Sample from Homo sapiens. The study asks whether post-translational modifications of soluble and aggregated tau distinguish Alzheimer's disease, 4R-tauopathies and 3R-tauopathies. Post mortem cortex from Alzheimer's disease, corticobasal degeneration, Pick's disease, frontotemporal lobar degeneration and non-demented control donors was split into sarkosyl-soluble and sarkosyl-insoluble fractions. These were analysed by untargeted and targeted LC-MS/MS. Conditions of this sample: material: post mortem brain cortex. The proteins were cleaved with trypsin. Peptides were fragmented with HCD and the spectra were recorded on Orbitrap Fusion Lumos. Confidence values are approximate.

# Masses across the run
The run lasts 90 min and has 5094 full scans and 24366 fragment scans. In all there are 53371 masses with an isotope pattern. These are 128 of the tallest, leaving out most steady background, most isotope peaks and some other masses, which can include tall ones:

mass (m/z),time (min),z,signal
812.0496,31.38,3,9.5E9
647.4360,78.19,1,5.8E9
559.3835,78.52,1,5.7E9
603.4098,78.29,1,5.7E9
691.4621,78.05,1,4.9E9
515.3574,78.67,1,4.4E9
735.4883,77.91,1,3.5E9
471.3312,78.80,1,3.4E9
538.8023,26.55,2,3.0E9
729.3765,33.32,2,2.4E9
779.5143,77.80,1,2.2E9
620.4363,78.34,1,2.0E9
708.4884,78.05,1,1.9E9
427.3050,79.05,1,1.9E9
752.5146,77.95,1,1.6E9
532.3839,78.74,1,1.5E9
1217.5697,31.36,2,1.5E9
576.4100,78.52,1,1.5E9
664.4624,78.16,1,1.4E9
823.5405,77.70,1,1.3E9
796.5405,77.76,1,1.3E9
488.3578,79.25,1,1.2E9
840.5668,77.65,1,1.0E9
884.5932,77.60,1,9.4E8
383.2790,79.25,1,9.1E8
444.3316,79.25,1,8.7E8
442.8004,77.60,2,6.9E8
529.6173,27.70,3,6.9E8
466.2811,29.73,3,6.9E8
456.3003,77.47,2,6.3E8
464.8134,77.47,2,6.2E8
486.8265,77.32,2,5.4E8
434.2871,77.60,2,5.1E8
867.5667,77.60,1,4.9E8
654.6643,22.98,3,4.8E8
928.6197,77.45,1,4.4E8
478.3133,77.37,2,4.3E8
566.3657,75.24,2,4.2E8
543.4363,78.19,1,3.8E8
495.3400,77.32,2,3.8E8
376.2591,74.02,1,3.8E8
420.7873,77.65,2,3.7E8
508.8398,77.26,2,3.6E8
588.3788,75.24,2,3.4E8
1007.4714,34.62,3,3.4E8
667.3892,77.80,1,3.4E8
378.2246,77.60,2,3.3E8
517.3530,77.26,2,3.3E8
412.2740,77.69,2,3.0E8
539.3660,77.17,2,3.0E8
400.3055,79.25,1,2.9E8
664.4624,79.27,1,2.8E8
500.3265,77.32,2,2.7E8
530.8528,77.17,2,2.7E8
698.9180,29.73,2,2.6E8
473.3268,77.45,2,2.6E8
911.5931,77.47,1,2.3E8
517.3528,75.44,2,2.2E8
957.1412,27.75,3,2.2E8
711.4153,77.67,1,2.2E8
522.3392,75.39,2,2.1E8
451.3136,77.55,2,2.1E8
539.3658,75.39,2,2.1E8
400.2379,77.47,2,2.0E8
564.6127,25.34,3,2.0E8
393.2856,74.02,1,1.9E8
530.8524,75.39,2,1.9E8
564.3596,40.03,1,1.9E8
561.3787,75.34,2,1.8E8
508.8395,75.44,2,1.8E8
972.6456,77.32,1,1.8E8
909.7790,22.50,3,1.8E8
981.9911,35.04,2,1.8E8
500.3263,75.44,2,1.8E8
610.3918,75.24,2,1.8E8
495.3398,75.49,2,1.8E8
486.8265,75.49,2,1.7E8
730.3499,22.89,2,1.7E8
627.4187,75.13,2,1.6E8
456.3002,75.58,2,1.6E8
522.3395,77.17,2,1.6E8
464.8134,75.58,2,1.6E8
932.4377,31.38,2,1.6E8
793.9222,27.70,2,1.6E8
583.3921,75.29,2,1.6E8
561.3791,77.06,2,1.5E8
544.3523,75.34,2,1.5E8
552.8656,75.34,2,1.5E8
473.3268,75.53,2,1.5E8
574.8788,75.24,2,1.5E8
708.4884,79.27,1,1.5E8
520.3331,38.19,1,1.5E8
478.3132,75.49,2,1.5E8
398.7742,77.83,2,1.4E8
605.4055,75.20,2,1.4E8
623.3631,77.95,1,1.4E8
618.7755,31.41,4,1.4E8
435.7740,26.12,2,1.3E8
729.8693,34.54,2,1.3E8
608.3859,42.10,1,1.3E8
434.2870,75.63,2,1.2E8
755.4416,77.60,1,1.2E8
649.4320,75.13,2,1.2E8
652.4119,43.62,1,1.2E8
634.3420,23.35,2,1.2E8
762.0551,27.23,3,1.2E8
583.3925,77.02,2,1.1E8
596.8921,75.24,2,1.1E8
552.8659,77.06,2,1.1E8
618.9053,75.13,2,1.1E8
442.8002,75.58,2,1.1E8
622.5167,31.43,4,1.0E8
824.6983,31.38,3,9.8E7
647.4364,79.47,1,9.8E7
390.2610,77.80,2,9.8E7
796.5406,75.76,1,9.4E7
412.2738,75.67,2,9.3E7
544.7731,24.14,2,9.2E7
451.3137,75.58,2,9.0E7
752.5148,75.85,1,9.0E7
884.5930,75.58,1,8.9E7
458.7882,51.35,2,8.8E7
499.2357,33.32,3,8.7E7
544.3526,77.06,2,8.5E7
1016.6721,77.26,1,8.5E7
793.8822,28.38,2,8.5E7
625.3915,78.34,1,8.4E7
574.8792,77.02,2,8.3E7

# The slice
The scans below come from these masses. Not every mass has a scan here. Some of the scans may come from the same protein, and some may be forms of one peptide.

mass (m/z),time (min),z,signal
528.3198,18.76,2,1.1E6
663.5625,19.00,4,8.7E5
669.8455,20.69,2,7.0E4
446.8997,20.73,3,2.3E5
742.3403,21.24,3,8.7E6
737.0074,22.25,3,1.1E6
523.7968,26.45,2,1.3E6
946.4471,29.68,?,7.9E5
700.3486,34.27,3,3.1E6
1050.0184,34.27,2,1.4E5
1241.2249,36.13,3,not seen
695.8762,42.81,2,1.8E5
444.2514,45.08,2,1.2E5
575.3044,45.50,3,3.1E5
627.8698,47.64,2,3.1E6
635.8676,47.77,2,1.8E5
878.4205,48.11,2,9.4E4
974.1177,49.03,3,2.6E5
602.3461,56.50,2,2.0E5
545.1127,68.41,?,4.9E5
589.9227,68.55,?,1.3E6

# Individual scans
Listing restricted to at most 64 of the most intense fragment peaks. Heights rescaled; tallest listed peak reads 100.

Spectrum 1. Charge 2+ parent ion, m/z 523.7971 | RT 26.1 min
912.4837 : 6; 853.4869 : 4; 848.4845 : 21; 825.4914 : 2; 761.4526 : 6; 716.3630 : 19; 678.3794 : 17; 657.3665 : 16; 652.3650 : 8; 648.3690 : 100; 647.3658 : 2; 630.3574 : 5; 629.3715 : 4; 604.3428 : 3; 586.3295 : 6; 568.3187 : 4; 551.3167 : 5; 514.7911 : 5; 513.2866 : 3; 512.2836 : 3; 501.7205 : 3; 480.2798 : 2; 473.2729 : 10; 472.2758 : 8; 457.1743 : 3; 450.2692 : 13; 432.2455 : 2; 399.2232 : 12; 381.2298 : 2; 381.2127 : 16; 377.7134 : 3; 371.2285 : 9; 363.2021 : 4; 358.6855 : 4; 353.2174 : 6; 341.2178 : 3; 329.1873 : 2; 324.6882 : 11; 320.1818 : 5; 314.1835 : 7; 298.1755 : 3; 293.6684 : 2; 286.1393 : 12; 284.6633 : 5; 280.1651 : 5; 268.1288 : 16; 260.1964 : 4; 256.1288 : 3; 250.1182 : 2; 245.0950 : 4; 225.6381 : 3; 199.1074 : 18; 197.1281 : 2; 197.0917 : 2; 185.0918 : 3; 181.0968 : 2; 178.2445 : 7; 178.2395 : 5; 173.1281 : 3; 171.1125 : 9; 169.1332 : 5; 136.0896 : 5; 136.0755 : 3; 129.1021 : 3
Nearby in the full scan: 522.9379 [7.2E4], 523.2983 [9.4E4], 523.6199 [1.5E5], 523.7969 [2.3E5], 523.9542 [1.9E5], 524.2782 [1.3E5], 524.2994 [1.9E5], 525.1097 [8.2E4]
Assignments: b2 (185.0918), b3-H2O (268.1288), b3 (286.1393), y5++ (324.6882), a4 (371.2285), b4-H2O (381.2127), y6++ (381.2298), b4 (399.2232), y8++ (480.2798), precursor-H2O++ (514.7911), y4 (551.3167), y5-H2O (630.3574), y5 (648.3690), y6 (761.4526)
Candidate: SPTIPR(+10)AER(+10) - 95%
Protein: CTTNBP2 N-terminal-like protein (CTTNBP2NL, Q9P2B4)

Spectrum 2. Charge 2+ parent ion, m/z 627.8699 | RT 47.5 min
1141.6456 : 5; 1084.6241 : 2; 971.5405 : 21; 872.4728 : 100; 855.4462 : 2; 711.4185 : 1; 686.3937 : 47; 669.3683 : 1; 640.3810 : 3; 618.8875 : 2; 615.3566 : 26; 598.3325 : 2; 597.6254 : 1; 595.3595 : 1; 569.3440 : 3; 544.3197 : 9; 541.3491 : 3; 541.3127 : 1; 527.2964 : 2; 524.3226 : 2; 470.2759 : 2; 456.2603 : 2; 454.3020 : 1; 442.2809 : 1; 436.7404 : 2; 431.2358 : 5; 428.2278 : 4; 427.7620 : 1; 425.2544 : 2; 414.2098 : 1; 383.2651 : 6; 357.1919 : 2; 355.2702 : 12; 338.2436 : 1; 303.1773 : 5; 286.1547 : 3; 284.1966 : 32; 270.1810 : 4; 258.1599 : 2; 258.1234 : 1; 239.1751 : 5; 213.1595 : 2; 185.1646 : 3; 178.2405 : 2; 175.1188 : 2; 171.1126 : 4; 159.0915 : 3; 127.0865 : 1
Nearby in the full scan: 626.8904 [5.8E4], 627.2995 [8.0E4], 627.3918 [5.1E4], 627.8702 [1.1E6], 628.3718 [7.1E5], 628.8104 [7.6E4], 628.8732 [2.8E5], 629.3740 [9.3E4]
Assignments: immonium W (159.0915), b2 (171.1126), y1 (175.1188), internal-LV-CO (185.1646), internal-LV (213.1595), internal-WA (258.1234), internal-VW-CO (258.1599), internal-GLV (270.1810), b3 (284.1966), internal-VW (286.1547), y3 (303.1773), a4 (355.2702), internal-VWA (357.1919), b4 (383.2651), y4-NH3 (414.2098), y8-NH3++ (428.2278), y4 (431.2358), y8++ (436.7404), internal-GLVW (456.2603), internal-LVWA (470.2759), y5-NH3 (527.2964), a5 (541.3491), y5 (544.3197), b5 (569.3440), y6-NH3 (598.3325), y6 (615.3566), b6 (640.3810), y7-NH3 (669.3683), y7 (686.3937), b7 (711.4185), y8-NH3 (855.4462), y8 (872.4728), y9 (971.5405), y10 (1084.6241), y11 (1141.6456)
Candidate: LGLVWAALQGAR - 99%
Protein: Laminin subunit alpha-5 (LAMA5, O15230)

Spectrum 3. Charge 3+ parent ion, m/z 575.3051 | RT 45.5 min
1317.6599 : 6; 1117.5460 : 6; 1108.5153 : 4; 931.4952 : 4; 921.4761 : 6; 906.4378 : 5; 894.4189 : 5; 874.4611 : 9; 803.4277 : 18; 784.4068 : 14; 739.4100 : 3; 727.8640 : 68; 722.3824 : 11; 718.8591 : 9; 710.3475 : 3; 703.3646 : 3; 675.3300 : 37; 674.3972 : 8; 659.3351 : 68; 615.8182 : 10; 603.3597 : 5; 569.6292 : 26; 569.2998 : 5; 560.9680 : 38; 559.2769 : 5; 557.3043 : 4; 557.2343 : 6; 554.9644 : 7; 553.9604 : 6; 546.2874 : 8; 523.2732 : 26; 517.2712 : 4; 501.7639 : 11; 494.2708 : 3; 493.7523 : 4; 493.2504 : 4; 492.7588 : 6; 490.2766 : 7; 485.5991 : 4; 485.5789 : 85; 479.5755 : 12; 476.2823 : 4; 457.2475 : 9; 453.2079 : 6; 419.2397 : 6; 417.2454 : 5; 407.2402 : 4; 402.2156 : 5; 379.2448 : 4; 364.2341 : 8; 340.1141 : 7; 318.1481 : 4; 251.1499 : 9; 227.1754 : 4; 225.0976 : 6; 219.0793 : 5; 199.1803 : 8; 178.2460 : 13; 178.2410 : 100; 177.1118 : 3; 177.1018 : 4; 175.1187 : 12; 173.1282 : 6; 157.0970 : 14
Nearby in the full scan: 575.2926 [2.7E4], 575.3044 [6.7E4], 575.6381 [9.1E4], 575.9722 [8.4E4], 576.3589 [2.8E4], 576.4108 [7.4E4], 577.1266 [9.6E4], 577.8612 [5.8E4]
Assignments: b1 (157.0970), y1 (175.1187), internal-HS (225.0976), internal-LH (251.1499), a3 (379.2448), y6++ (402.2156), b3 (407.2402), y3 (417.2454), internal-HSLD (453.2079), y12+++ (485.5789), y8-H2O++ (492.7588), y8-NH3++ (493.2504), y8-NH3++ isotope (493.7523), b4 (494.2708), y8++ (501.7639), y13+++ (523.2732), y4 (546.2874), y9++ (559.2769), precursor-H2O+++ (569.2998), precursor-NH3+++ (569.6292), y10++ (615.8182), y11++ (659.3351), y5 (675.3300), y12-H2O++ (718.8591), b6 (722.3824), y12++ (727.8640), y13++ (784.4068), y6 (803.4277), y7 (874.4611), b8 (921.4761), y9 (1117.5460), y11 (1317.6599)
Candidate: (carb)-LLHSLDQAKEELER - 85%
Protein: Laminin subunit alpha-5 (LAMA5, O15230)

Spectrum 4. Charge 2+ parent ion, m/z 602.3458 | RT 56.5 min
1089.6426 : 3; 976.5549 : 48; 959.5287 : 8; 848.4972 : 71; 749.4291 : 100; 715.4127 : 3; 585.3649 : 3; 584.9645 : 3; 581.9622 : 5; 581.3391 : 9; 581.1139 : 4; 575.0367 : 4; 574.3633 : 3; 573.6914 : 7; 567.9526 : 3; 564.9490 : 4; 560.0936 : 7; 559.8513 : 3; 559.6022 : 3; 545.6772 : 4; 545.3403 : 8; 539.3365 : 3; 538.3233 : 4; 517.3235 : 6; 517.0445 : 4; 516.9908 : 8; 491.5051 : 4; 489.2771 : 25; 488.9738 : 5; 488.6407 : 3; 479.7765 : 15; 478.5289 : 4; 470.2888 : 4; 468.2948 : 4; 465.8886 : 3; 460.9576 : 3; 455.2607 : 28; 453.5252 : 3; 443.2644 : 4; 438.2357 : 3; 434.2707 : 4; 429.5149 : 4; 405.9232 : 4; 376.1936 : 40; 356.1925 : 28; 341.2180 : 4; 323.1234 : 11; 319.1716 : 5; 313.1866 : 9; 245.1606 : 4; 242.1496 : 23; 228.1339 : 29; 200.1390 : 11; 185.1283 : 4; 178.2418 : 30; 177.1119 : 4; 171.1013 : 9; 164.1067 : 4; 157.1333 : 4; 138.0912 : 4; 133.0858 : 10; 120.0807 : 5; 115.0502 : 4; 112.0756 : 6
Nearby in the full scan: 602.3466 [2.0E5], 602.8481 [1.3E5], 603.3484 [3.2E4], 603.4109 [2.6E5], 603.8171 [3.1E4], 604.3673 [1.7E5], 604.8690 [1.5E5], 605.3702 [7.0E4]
Assignments: b1 (115.0502), immonium F (120.0807), a2 (200.1390), b2 (228.1339), internal-IQ (242.1496), y3 (319.1716), internal-IQV (341.2180), b3 (356.1925), y4 (376.1936), b4-NH3 (438.2357), b4 (455.2607), y9-H2O++ (479.7765), y5 (489.2771), b6 (715.4127), y7 (749.4291), y8 (848.4972), y9-NH3 (959.5287), y9 (976.5549), y10 (1089.6426)
Candidate: (carb)-AIQVFLLGGSR - 80%
Protein: Laminin subunit alpha-5 (LAMA5, O15230), if the peptide is right

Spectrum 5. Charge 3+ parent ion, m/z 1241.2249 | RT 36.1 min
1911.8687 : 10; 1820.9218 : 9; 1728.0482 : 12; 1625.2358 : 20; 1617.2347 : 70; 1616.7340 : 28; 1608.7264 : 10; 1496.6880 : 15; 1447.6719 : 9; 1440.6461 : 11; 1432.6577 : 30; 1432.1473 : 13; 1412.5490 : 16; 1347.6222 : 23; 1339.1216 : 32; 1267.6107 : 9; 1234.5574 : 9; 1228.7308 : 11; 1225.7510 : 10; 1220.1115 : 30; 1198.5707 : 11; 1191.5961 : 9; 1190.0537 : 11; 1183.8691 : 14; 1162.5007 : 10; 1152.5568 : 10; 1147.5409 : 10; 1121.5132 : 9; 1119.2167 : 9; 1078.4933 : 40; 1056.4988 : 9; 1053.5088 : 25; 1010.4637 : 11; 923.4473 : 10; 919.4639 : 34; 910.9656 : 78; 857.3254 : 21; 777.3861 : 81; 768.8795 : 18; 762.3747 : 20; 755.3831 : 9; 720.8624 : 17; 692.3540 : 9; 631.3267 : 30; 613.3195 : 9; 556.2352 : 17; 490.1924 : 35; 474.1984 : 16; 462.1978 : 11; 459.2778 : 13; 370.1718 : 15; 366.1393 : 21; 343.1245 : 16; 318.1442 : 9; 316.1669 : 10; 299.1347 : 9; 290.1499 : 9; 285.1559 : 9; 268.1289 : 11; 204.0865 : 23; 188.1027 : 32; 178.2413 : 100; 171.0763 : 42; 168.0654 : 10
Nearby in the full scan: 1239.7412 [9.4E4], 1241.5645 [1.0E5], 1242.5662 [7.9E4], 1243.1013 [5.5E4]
Assignments: internal-P(ox)GP (268.1289), y5++ (316.1669), internal-P(ox)GF (318.1442), b4 (343.1245), internal-P(ox)GAQ (370.1718), y3 (459.2778), a5 (462.1978), b5 (490.1924), internal-P(ox)GAQGE (556.2352), y5-H2O (613.3195), y5 (631.3267), y13++ (692.3540), y14++ (720.8624), y15-NH3++ (768.8795), y15++ (777.3861), y18++ (910.9656), y21++ (1053.5088), y36+++ (1183.8691), y27++ (1339.1216), y29++ (1432.1473), y29++ isotope (1432.6577), y33++ (1616.7340), y33++ isotope (1617.2347), y18 (1820.9218)
Candidate: GDP(ox)GFP(ox)GAQGEP(ox)GSQGEP(ox)GDPGLP(ox)GPP(ox)GLSIGDGDQRR - 35%
Protein: Collagen alpha-2(IV) chain (COL4A2, P08572), if the peptide is right

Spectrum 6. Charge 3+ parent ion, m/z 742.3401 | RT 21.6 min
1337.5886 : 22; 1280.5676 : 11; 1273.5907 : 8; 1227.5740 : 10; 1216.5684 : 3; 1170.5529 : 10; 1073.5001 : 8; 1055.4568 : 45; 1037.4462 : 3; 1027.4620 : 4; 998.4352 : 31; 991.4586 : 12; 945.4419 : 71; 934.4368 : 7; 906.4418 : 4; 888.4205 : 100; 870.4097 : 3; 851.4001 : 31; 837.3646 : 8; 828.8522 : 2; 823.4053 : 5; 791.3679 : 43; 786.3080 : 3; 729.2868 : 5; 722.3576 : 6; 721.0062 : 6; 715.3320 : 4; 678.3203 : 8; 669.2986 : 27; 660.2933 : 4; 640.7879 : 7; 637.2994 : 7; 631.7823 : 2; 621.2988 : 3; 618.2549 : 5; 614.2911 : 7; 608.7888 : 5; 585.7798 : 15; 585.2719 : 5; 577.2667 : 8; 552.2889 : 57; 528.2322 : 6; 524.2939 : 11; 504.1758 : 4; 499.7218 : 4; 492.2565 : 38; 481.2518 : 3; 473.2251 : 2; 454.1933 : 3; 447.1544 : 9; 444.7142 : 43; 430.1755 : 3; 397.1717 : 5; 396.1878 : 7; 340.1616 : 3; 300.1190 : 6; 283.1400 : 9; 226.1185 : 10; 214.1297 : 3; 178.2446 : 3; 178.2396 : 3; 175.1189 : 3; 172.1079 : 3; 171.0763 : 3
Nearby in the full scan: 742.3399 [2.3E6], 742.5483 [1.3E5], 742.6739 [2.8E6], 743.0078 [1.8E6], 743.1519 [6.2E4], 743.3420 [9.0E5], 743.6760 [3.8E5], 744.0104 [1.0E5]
Assignments: internal-P(ox)G (171.0763), y1 (175.1189), b2 (214.1297), internal-PQ (226.1185), internal-GPQ (283.1400), internal-P(ox)GE (300.1190), internal-GPQG (340.1616), y7++ (396.1878), internal-PP(ox)GE (397.1717), internal-M(ox)GPQ (430.1755), y8++ (444.7142), internal-P(ox)GEM(ox) (447.1544), y9++ (473.2251), b5 (481.2518), y4 (492.2565), b10++ (499.7218), internal-P(ox)GEM(ox)G (504.1758), a6 (524.2939), b11++ (528.2322), b6 (552.2889), y11-NH3++ (577.2667), y11++ (585.7798), y12++ (614.2911), y5 (621.2988), b13-H2O++ (631.7823), b13++ (640.7879), b14-H2O++ (660.2933), b14++ (669.2986), y6 (678.3203), precursor-CH4SO+++ (721.0062), b8 (722.3576), y7 (791.3679), a9 (823.4053), y16-NH3++ (828.8522), y16++ (837.3646), b9 (851.4001), y8-H2O (870.4097), y8 (888.4205), b10-CH4SO (934.4368), y9 (945.4419), b11-CH4SO (991.4586), b10 (998.4352), a11 (1027.4620), b11-H2O (1037.4462), b11 (1055.4568), y10 (1073.5001), y11 (1170.5529), b13-CH4SO (1216.5684), y12 (1227.5740), b14-CH4SO (1273.5907), b13 (1280.5676), b14 (1337.5886)
Candidate: RGPP(ox)GAP(ox)GEM(ox)GPQGPP(ox)GEP(ox)GFR - 70%
Protein: Collagen alpha-2(IV) chain (COL4A2, P08572), if the peptide is right

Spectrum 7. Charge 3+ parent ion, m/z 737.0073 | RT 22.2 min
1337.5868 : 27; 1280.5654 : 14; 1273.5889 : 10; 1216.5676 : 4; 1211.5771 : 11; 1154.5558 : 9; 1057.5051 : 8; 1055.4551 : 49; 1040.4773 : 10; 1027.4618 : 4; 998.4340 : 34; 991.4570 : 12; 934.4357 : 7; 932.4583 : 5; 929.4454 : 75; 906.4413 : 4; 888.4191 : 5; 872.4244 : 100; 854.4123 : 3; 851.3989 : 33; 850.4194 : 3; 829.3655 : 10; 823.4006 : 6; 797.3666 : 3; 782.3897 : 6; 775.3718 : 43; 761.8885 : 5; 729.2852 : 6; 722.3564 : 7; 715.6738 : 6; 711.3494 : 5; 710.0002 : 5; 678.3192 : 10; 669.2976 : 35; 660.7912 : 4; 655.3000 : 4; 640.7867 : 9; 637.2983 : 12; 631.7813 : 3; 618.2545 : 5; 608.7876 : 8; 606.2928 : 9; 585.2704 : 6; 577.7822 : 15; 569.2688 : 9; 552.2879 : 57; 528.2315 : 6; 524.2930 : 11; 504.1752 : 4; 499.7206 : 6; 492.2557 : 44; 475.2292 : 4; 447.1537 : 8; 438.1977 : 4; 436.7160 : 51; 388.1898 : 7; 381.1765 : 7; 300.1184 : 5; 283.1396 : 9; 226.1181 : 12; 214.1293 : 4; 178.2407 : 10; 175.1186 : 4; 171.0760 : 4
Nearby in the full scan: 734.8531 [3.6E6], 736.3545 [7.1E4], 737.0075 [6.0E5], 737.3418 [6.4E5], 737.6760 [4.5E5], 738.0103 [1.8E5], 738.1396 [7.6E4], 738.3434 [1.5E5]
Assignments: internal-P(ox)G (171.0760), y1 (175.1186), b2 (214.1293), internal-PQ (226.1181), internal-GPQ (283.1396), internal-P(ox)GE (300.1184), internal-PPGE (381.1765), y7++ (388.1898), y8++ (436.7160), internal-P(ox)GEM(ox) (447.1537), y4-NH3 (475.2292), y4 (492.2557), b10++ (499.7206), internal-P(ox)GEM(ox)G (504.1752), a6 (524.2930), b11++ (528.2315), b6 (552.2879), y11-NH3++ (569.2688), y11++ (577.7822), y12++ (606.2928), b13-H2O++ (631.7813), b13++ (640.7867), b14++ (669.2976), y6 (678.3192), precursor-CH4SO+++ (715.6738), b8 (722.3564), y7 (775.3718), y16-CH4SO++ (797.3666), a9 (823.4006), y16++ (829.3655), b9 (851.3989), y8-H2O (854.4123), y8 (872.4244), y9 (929.4454), b10-CH4SO (934.4357), b11-CH4SO (991.4570), b10 (998.4340), a11 (1027.4618), y10-NH3 (1040.4773), b11 (1055.4551), y10 (1057.5051), y11 (1154.5558), y12 (1211.5771), b13-CH4SO (1216.5676), b14-CH4SO (1273.5889), b13 (1280.5654), b14 (1337.5868)
Candidate: RGPP(ox)GAP(ox)GEM(ox)GPQGPPGEP(ox)GFR - 65%
Protein: Collagen alpha-2(IV) chain (COL4A2, P08572), if the peptide is right

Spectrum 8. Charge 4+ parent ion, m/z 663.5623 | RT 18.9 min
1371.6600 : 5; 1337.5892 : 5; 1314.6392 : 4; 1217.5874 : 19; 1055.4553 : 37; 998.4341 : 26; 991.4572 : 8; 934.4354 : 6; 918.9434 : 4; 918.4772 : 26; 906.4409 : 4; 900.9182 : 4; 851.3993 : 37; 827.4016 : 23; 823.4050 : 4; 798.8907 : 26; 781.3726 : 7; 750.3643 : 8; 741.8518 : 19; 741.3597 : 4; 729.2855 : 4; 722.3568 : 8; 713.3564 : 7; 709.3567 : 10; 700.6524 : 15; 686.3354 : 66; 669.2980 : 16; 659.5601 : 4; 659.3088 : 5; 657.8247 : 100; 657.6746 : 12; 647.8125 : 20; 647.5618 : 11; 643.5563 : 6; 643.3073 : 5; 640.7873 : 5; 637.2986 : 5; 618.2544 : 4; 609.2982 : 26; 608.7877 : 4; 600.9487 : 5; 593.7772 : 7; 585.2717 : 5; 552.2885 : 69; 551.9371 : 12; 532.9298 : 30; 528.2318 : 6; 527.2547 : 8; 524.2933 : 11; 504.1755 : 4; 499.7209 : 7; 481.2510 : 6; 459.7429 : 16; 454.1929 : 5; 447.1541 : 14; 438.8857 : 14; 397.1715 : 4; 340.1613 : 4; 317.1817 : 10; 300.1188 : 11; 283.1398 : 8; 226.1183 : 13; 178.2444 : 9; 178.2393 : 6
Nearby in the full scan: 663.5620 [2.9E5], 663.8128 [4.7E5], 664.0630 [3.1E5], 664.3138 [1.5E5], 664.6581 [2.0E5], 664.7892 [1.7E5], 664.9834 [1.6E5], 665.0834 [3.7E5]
Assignments: internal-PQ (226.1183), internal-GPQ (283.1398), internal-P(ox)GE (300.1188), y3 (317.1817), internal-GPQG (340.1613), internal-PP(ox)GE (397.1715), y13+++ (438.8857), internal-P(ox)GEM(ox) (447.1541), y9++ (459.7429), b5 (481.2510), b10++ (499.7209), internal-P(ox)GEM(ox)G (504.1755), a6 (524.2933), b11++ (528.2318), y16+++ (532.9298), y17+++ (551.9371), b6 (552.2885), y18+++ (600.9487), y12++ (609.2982), b13++ (640.7873), precursor-CH4SO++++ (647.5618), precursor-CH4SO++++ isotope (647.8125), y13++ (657.8247), precursor-NH3++++ (659.3088), precursor-NH3++++ isotope (659.5601), b14++ (669.2980), y14++ (686.3354), y21+++ (700.6524), b8 (722.3568), y15-H2O++ (741.3597), y15-NH3++ (741.8518), y15++ (750.3643), y16++ (798.8907), a9 (823.4050), y17++ (827.4016), b9 (851.3993), y18++ (900.9182), y9 (918.4772), b10-CH4SO (934.4354), b11-CH4SO (991.4572), b10 (998.4341), b11 (1055.4553), y12 (1217.5874), y13 (1314.6392), b14 (1337.5892), y14 (1371.6600)
Candidate: RGPP(ox)GAP(ox)GEM(ox)GPQGPP(ox)GEP(ox)GFRGAP(ox)GK - 35%
Protein: Collagen alpha-2(IV) chain (COL4A2, P08572), if the peptide is right

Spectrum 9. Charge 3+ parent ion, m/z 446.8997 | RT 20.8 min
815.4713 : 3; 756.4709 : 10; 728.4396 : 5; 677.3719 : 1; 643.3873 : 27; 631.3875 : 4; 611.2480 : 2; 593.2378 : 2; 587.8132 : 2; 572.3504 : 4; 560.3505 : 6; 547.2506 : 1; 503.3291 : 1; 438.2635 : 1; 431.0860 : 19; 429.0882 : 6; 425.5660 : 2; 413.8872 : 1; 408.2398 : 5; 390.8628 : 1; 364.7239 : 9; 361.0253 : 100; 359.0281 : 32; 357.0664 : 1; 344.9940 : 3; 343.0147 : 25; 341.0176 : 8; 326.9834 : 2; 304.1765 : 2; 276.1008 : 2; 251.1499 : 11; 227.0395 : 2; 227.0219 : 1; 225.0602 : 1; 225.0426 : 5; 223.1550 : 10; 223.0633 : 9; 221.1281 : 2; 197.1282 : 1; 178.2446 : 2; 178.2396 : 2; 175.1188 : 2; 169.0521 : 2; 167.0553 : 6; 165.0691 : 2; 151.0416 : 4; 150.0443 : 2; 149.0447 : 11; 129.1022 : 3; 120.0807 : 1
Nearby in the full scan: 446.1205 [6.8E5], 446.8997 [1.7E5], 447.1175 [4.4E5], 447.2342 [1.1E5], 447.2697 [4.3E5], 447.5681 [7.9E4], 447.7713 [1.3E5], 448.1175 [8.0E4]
Assignments: immonium F (120.0807), y1 (175.1188), b2 (276.1008), y7++ (364.7239), y8++ (408.2398), precursor-CH4SO+++ (425.5660), y4 (503.3291), b5-CH4SO (547.2506), y5 (560.3505), y11-NH3++ (587.8132), b5-H2O (593.2378), b5 (611.2480), y6 (631.3875), y7 (728.4396), y8 (815.4713)
Candidate: M(ox)QTFSPAGSKLR - 90%
Protein: Laminin subunit alpha-5 (LAMA5, O15230)

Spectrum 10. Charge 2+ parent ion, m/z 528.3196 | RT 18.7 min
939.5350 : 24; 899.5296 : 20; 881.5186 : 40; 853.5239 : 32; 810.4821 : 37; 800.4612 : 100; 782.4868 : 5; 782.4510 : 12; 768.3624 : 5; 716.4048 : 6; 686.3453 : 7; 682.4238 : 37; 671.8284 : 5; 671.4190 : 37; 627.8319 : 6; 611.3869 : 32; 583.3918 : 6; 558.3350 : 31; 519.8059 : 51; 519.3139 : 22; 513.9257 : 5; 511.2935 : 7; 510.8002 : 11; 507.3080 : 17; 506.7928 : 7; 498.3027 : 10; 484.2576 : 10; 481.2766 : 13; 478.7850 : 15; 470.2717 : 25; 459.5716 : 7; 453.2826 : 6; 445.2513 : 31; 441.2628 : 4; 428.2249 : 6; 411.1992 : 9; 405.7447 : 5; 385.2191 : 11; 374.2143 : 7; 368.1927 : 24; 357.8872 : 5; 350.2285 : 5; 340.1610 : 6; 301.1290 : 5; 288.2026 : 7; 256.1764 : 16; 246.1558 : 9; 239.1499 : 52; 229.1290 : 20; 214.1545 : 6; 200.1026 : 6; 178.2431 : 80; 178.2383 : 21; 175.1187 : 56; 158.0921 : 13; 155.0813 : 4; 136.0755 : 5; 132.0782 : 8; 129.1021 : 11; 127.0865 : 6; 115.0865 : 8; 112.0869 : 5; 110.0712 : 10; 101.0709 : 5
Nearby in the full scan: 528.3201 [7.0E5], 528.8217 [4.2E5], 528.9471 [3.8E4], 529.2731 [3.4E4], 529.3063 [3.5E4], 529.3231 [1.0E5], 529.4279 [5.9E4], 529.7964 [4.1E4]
Assignments: immonium Q (101.0709), immonium R-NH3 (112.0869), y1-NH3 (158.0921), y1 (175.1187), internal-AQ (200.1026), y2-NH3 (229.1290), b2-NH3 (239.1499), y2 (246.1558), b2 (256.1764), b3-NH3 (368.1927), y3 (374.2143), b3 (385.2191), b7++ (405.7447), y4-NH3 (428.2249), b8++ (441.2628), y4 (445.2513), y8-NH3++ (470.2717), y8++ (478.7850), b4-NH3 (481.2766), b4 (498.3027), precursor-H2O++ (519.3139), precursor-NH3++ (519.8059), y5 (558.3350), a5 (583.3918), b5 (611.3869), y6 (671.4190), b6 (682.4238), y7-H2O (782.4510), a7 (782.4868), y7 (800.4612), b7 (810.4821), a8 (853.5239), b8 (881.5186), y8-NH3 (939.5350)
Candidate: VRELIAQAR - 99%
Protein: Laminin subunit alpha-5 (LAMA5, O15230)

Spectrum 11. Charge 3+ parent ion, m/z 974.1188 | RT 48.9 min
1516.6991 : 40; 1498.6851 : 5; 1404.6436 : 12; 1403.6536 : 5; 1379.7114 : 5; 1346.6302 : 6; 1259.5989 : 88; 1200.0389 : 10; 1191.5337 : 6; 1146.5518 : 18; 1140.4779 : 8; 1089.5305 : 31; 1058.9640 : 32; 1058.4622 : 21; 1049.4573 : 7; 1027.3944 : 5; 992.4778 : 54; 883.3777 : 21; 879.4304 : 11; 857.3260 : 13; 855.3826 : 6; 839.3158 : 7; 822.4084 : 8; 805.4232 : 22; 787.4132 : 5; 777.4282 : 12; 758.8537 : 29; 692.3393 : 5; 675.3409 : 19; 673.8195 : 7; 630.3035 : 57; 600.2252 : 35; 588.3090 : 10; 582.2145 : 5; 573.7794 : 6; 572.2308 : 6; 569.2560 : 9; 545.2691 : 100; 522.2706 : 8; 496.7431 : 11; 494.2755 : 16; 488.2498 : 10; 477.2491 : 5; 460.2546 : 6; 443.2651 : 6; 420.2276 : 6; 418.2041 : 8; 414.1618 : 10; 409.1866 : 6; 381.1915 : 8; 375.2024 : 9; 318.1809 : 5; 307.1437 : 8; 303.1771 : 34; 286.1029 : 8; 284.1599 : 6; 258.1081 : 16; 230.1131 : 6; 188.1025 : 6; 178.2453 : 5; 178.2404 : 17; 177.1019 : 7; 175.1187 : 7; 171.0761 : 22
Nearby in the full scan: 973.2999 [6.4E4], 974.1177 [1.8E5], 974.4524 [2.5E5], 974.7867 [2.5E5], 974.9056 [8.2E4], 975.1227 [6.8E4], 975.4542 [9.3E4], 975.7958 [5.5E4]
Assignments: internal-P(ox)G (171.0761), y1 (175.1187), a2 (177.1019), internal-P(ox)GS (258.1081), internal-P(ox)GL (284.1599), internal-P(ox)GD (286.1029), y3 (303.1771), b3 (318.1809), b4 (375.2024), internal-P(ox)GDQ (414.1618), y4 (418.2041), a5 (494.2755), y10++ (496.7431), b5 (522.2706), y11++ (545.2691), internal-P(ox)GLP(ox)GD (569.2560), y12++ (573.7794), y6 (588.3090), internal-P(ox)GDQGE (600.2252), y13++ (630.3035), y14++ (673.8195), y7 (675.3409), b7 (692.3393), y16++ (758.8537), a8 (777.4282), b8-H2O (787.4132), b8 (805.4232), y8 (822.4084), y9 (879.4304), y10 (992.4778), y22-H2O++ (1049.4573), y22++ (1058.4622), y22++ isotope (1058.9640), y11 (1089.5305), y12 (1146.5518), y25-NH3++ (1191.5337), y25++ (1200.0389), y13 (1259.5989), y14 (1346.6302), y15 (1403.6536), b14 (1404.6436), y16-H2O (1498.6851), y16 (1516.6991)
Candidate: GFIGFP(ox)GLP(ox)GDQGEP(ox)GSP(ox)GPP(ox)GFSGIDGAR - 75%
Protein: Collagen alpha-4(IV) chain (COL4A4, P53420), if the peptide is right

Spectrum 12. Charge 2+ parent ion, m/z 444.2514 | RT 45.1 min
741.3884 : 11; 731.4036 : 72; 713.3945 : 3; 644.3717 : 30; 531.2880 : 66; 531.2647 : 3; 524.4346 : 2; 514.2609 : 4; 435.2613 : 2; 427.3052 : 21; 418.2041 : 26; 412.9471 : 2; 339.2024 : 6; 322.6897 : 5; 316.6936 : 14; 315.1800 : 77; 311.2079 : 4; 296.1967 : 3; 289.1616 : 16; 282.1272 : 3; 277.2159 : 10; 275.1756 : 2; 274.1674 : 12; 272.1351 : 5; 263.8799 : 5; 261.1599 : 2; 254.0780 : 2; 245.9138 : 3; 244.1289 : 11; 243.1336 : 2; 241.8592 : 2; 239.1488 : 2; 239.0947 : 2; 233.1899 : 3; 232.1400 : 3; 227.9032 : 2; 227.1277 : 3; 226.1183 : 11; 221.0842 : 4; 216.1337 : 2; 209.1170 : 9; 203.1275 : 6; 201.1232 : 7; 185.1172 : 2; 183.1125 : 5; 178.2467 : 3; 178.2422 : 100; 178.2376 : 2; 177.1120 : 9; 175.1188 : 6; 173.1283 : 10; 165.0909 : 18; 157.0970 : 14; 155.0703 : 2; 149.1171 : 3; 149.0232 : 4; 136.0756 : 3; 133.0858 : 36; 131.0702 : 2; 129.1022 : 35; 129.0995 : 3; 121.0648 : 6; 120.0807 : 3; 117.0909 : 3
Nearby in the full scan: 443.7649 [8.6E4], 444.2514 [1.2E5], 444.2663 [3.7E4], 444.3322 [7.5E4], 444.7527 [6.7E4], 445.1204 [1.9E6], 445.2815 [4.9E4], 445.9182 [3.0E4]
Assignments: a1 (129.1022), b1 (157.0970), internal-SI-CO (173.1283), y1 (175.1188), internal-SI-H2O (183.1125), internal-SI (201.1232), a2 (216.1337), b2-H2O (226.1183), internal-LE (243.1336), b2 (244.1289), y2-NH3 (272.1351), y2 (289.1616), y5++ (322.6897), b3-H2O (339.2024), y3 (418.2041), y4-NH3 (514.2609), y4 (531.2880), y5 (644.3717), y6 (731.4036)
Candidate: (carb)-LSILENR - 90%
Protein: Laminin subunit alpha-5 (LAMA5, O15230)

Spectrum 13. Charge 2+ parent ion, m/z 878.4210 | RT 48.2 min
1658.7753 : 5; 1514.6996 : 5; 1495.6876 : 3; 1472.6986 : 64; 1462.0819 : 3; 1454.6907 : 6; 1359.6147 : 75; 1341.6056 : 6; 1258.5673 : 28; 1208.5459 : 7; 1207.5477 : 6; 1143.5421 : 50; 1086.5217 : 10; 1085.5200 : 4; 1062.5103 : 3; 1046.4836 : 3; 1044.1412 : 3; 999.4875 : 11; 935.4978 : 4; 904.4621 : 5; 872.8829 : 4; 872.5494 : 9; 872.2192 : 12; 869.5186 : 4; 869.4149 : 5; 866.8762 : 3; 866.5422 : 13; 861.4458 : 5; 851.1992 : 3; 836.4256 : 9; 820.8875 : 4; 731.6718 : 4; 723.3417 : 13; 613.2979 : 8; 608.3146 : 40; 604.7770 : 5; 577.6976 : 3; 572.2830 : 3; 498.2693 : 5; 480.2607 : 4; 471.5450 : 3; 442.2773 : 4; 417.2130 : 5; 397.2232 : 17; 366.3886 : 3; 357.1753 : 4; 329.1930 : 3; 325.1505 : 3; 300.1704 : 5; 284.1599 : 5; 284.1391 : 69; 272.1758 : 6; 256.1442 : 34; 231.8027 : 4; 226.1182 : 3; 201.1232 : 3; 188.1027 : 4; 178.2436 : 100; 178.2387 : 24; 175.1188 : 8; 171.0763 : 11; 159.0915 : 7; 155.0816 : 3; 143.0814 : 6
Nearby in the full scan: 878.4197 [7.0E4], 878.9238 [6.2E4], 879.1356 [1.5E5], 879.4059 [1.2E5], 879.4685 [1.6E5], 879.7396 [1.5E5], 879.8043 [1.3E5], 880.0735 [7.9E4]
Assignments: immonium W (159.0915), y1 (175.1188), a2 (256.1442), internal-WL-CO (272.1758), b2 (284.1391), internal-WL (300.1704), b3 (397.2232), b4-H2O (480.2607), b4 (498.2693), y6 (608.3146), b5 (613.2979), y7 (723.3417), y15-H2O++ (820.8875), y8 (836.4256), precursor-H2O++ (869.4149), y9 (999.4875), y10 (1086.5217), y11 (1143.5421), y12 (1258.5673), y13-H2O (1341.6056), y13 (1359.6147), y14-H2O (1454.6907), y14 (1472.6986), y15 (1658.7753)
Candidate: PWLTDGSYLDGTGFAR - 99%
Protein: Laminin subunit alpha-5 (LAMA5, O15230)

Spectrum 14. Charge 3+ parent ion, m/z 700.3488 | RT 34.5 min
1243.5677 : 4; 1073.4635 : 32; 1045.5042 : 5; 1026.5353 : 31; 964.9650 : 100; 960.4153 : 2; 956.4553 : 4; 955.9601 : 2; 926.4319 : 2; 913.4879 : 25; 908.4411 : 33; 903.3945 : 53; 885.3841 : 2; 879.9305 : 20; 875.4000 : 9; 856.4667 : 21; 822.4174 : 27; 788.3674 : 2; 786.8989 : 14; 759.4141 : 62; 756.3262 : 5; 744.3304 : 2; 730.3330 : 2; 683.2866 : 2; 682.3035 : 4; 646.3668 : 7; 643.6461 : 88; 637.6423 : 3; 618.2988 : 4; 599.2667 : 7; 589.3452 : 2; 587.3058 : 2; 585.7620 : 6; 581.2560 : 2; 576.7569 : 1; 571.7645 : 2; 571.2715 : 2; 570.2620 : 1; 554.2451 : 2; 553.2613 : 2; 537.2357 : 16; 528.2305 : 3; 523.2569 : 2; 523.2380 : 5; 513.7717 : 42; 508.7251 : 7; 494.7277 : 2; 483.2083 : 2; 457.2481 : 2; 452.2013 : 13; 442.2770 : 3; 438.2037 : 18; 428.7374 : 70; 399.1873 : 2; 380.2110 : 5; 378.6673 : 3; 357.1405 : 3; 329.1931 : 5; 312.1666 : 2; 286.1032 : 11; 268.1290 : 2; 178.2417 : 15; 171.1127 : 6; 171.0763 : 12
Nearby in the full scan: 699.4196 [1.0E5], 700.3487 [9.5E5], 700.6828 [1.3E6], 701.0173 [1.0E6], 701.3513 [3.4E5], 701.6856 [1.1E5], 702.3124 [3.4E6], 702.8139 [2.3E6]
Assignments: internal-P(ox)G (171.0763), b2 (171.1127), internal-P(ox)GP (268.1290), internal-P(ox)GD (286.1032), y3-NH3 (312.1666), y3 (329.1931), internal-P(ox)GDA (357.1405), y7++ (380.2110), internal-LP(ox)GD (399.1873), y8++ (428.7374), y4 (442.2770), y9++ (457.2481), y10++ (513.7717), internal-P(ox)GDAGR (570.2620), y11++ (587.3058), y5 (589.3452), y19+++ (643.6461), y6 (646.3668), y7 (759.4141), y15++ (786.8989), y16++ (822.4174), y8 (856.4667), y17++ (879.9305), y18++ (908.4411), y9 (913.4879), b10 (926.4319), y19-H2O++ (955.9601), y19-NH3++ (956.4553), y19++ (964.9650), y10 (1026.5353), b13 (1243.5677)
Candidate: GLP(ox)GDAGREGFP(ox)GPP(ox)GFIGPR - 90%
Protein: Collagen alpha-2(IV) chain (COL4A2, P08572)

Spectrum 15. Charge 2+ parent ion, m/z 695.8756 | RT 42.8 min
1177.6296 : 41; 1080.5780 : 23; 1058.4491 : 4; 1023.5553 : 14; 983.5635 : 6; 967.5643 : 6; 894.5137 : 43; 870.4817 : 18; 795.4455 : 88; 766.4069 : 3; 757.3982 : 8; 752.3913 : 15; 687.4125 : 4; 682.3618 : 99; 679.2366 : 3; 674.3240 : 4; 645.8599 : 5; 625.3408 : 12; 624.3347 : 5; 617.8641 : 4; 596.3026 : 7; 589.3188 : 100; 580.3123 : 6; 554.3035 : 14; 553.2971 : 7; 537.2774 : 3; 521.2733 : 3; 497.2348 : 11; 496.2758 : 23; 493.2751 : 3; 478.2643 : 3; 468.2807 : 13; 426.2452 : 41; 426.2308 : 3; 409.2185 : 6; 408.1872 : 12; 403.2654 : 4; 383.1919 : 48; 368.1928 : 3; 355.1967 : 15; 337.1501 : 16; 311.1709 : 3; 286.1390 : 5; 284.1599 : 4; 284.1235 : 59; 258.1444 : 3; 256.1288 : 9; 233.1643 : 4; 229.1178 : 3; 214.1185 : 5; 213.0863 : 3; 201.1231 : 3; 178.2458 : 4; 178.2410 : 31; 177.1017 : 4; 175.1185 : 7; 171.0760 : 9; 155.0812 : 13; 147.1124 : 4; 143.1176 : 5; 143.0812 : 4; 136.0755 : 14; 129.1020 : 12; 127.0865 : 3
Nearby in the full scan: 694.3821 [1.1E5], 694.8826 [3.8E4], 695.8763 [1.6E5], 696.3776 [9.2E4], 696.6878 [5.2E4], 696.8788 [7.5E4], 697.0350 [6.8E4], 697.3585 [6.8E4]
Assignments: internal-PG-CO (127.0865), internal-PG (155.0812), y1 (175.1185), internal-EV-CO (201.1231), b2 (214.1185), internal-EV (229.1178), internal-PGE (284.1235), internal-GEV (286.1390), b3 (311.1709), b4 (368.1928), internal-PGEV (383.1919), y4-NH3 (409.2185), y4 (426.2452), internal-PGEVL (496.2758), b5 (497.2348), y5-NH3 (537.2774), internal-PGEVLG (553.2971), y5 (554.3035), y12-H2O++ (580.3123), y12++ (589.3188), b6 (596.3026), y6 (625.3408), y13++ (645.8599), y7 (682.3618), b8 (766.4069), y8 (795.4455), y9 (894.5137), y10 (1023.5553), y11 (1080.5780), y12 (1177.6296)
Candidate: (carb)-GLPGEVLGAQPGPR - 85%
Protein: Collagen alpha-2(IV) chain (COL4A2, P08572)

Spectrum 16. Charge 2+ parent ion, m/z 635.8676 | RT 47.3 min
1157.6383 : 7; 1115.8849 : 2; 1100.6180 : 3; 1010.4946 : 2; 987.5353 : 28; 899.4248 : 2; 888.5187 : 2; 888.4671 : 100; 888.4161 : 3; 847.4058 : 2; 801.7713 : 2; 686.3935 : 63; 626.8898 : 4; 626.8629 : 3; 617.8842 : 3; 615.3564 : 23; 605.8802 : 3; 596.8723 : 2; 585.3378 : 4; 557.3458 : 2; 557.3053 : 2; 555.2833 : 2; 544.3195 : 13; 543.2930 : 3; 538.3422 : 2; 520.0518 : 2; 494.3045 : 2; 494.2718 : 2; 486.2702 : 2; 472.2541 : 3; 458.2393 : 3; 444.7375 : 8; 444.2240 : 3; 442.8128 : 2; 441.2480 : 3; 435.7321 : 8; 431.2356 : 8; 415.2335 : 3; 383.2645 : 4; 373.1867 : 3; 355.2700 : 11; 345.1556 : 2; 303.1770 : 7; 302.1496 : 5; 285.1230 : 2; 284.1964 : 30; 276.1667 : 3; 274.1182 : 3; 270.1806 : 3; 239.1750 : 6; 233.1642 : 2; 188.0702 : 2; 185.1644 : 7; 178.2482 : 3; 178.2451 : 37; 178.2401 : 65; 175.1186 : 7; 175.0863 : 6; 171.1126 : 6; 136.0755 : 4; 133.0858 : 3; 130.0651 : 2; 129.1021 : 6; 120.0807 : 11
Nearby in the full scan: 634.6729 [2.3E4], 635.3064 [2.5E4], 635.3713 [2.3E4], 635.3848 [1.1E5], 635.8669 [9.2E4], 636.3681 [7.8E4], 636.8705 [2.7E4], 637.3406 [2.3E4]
Against scan 2, this peptide measures about 16.00 Da heavier. The peaks in common include that scan's b3, b4, y1, y3, y4, y5, y6 and y7. Shifted by that mass, divided by the ion's charge: scan 2's b5 to 585.3378, y8 to 888.4671, y8++ to 444.7375, y9 to 987.5353, y10 to 1100.6180.
Assignments: b2 (171.1126), y1 (175.1186), internal-GLV (270.1806), internal-W(ox)A (274.1182), b3 (284.1964), internal-VW(ox) (302.1496), y3 (303.1770), internal-W(ox)AA (345.1556), a4 (355.2700), internal-VW(ox)A (373.1867), b4 (383.2645), internal-LVW(ox) (415.2335), y4 (431.2356), internal-VW(ox)AA (444.2240), y8++ (444.7375), internal-W(ox)AAL (458.2393), internal-GLVW(ox) (472.2541), internal-LVW(ox)A (486.2702), y9++ (494.2718), y5 (544.3195), a5 (557.3458), b5 (585.3378), y6 (615.3564), precursor-H2O++ (626.8629), y7 (686.3935), y8 (888.4671), y9 (987.5353), y10 (1100.6180), y11 (1157.6383)
Candidate: LGLVW(ox)AALQGAR - 90%
Protein: Laminin subunit alpha-5 (LAMA5, O15230)

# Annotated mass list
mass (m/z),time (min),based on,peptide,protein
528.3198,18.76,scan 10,VRELIAQAR,LAMA5
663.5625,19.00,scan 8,RGPP(ox)GAP(ox)GEM(ox)GPQGPP(ox)GEP(ox)GFRGAP(ox)GK (only a guess),"COL4A2, if the peptide is right"
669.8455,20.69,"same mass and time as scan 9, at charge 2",M(ox)QTFSPAGSKLR,LAMA5
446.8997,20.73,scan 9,M(ox)QTFSPAGSKLR,LAMA5
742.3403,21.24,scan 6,RGPP(ox)GAP(ox)GEM(ox)GPQGPP(ox)GEP(ox)GFR (uncertain),"COL4A2, if the peptide is right"
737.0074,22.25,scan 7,RGPP(ox)GAP(ox)GEM(ox)GPQGPPGEP(ox)GFR (uncertain),"COL4A2, if the peptide is right"
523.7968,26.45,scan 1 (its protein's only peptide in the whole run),SPTIPR(+10)AER(+10),CTTNBP2NL (rests on one peptide)
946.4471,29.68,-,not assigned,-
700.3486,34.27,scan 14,GLP(ox)GDAGREGFP(ox)GPP(ox)GFIGPR,COL4A2
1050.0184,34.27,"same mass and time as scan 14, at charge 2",GLP(ox)GDAGREGFP(ox)GPP(ox)GFIGPR,COL4A2
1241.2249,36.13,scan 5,GDP(ox)GFP(ox)GAQGEP(ox)GSQGEP(ox)GDPGLP(ox)GPP(ox)GLSIGDGDQRR (only a guess),"COL4A2, if the peptide is right"
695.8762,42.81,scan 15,(carb)-GLPGEVLGAQPGPR,COL4A2
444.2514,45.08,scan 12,(carb)-LSILENR,LAMA5
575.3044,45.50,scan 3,(carb)-LLHSLDQAKEELER,LAMA5
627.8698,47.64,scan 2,LGLVWAALQGAR,LAMA5
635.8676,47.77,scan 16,LGLVW(ox)AALQGAR,LAMA5
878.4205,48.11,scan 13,PWLTDGSYLDGTGFAR,LAMA5
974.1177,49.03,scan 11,GFIGFP(ox)GLP(ox)GDQGEP(ox)GSP(ox)GPP(ox)GFSGIDGAR (uncertain),"COL4A4, if the peptide is right"
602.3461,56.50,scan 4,(carb)-AIQVFLLGGSR (uncertain),"LAMA5, if the peptide is right"
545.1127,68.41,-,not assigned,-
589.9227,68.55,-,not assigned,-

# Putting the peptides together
- Scans 2, 3, 9, 10, 12, 13 and 16: 6 peptides of Laminin subunit alpha-5 (LAMA5, O15230). These scans cover residues 2443-2456, 2472-2483, 2583-2594, 2697-2703, 2719-2727 and 2938-2953 of its 3695 residues. Scan 4 may belong here too.
- Scans 14 and 15: 2 peptides of Collagen alpha-2(IV) chain (COL4A2, P08572). These scans cover residues 720-740 and 771-784 of its 1712 residues. Scans 5, 6, 7 and 8 may belong here too.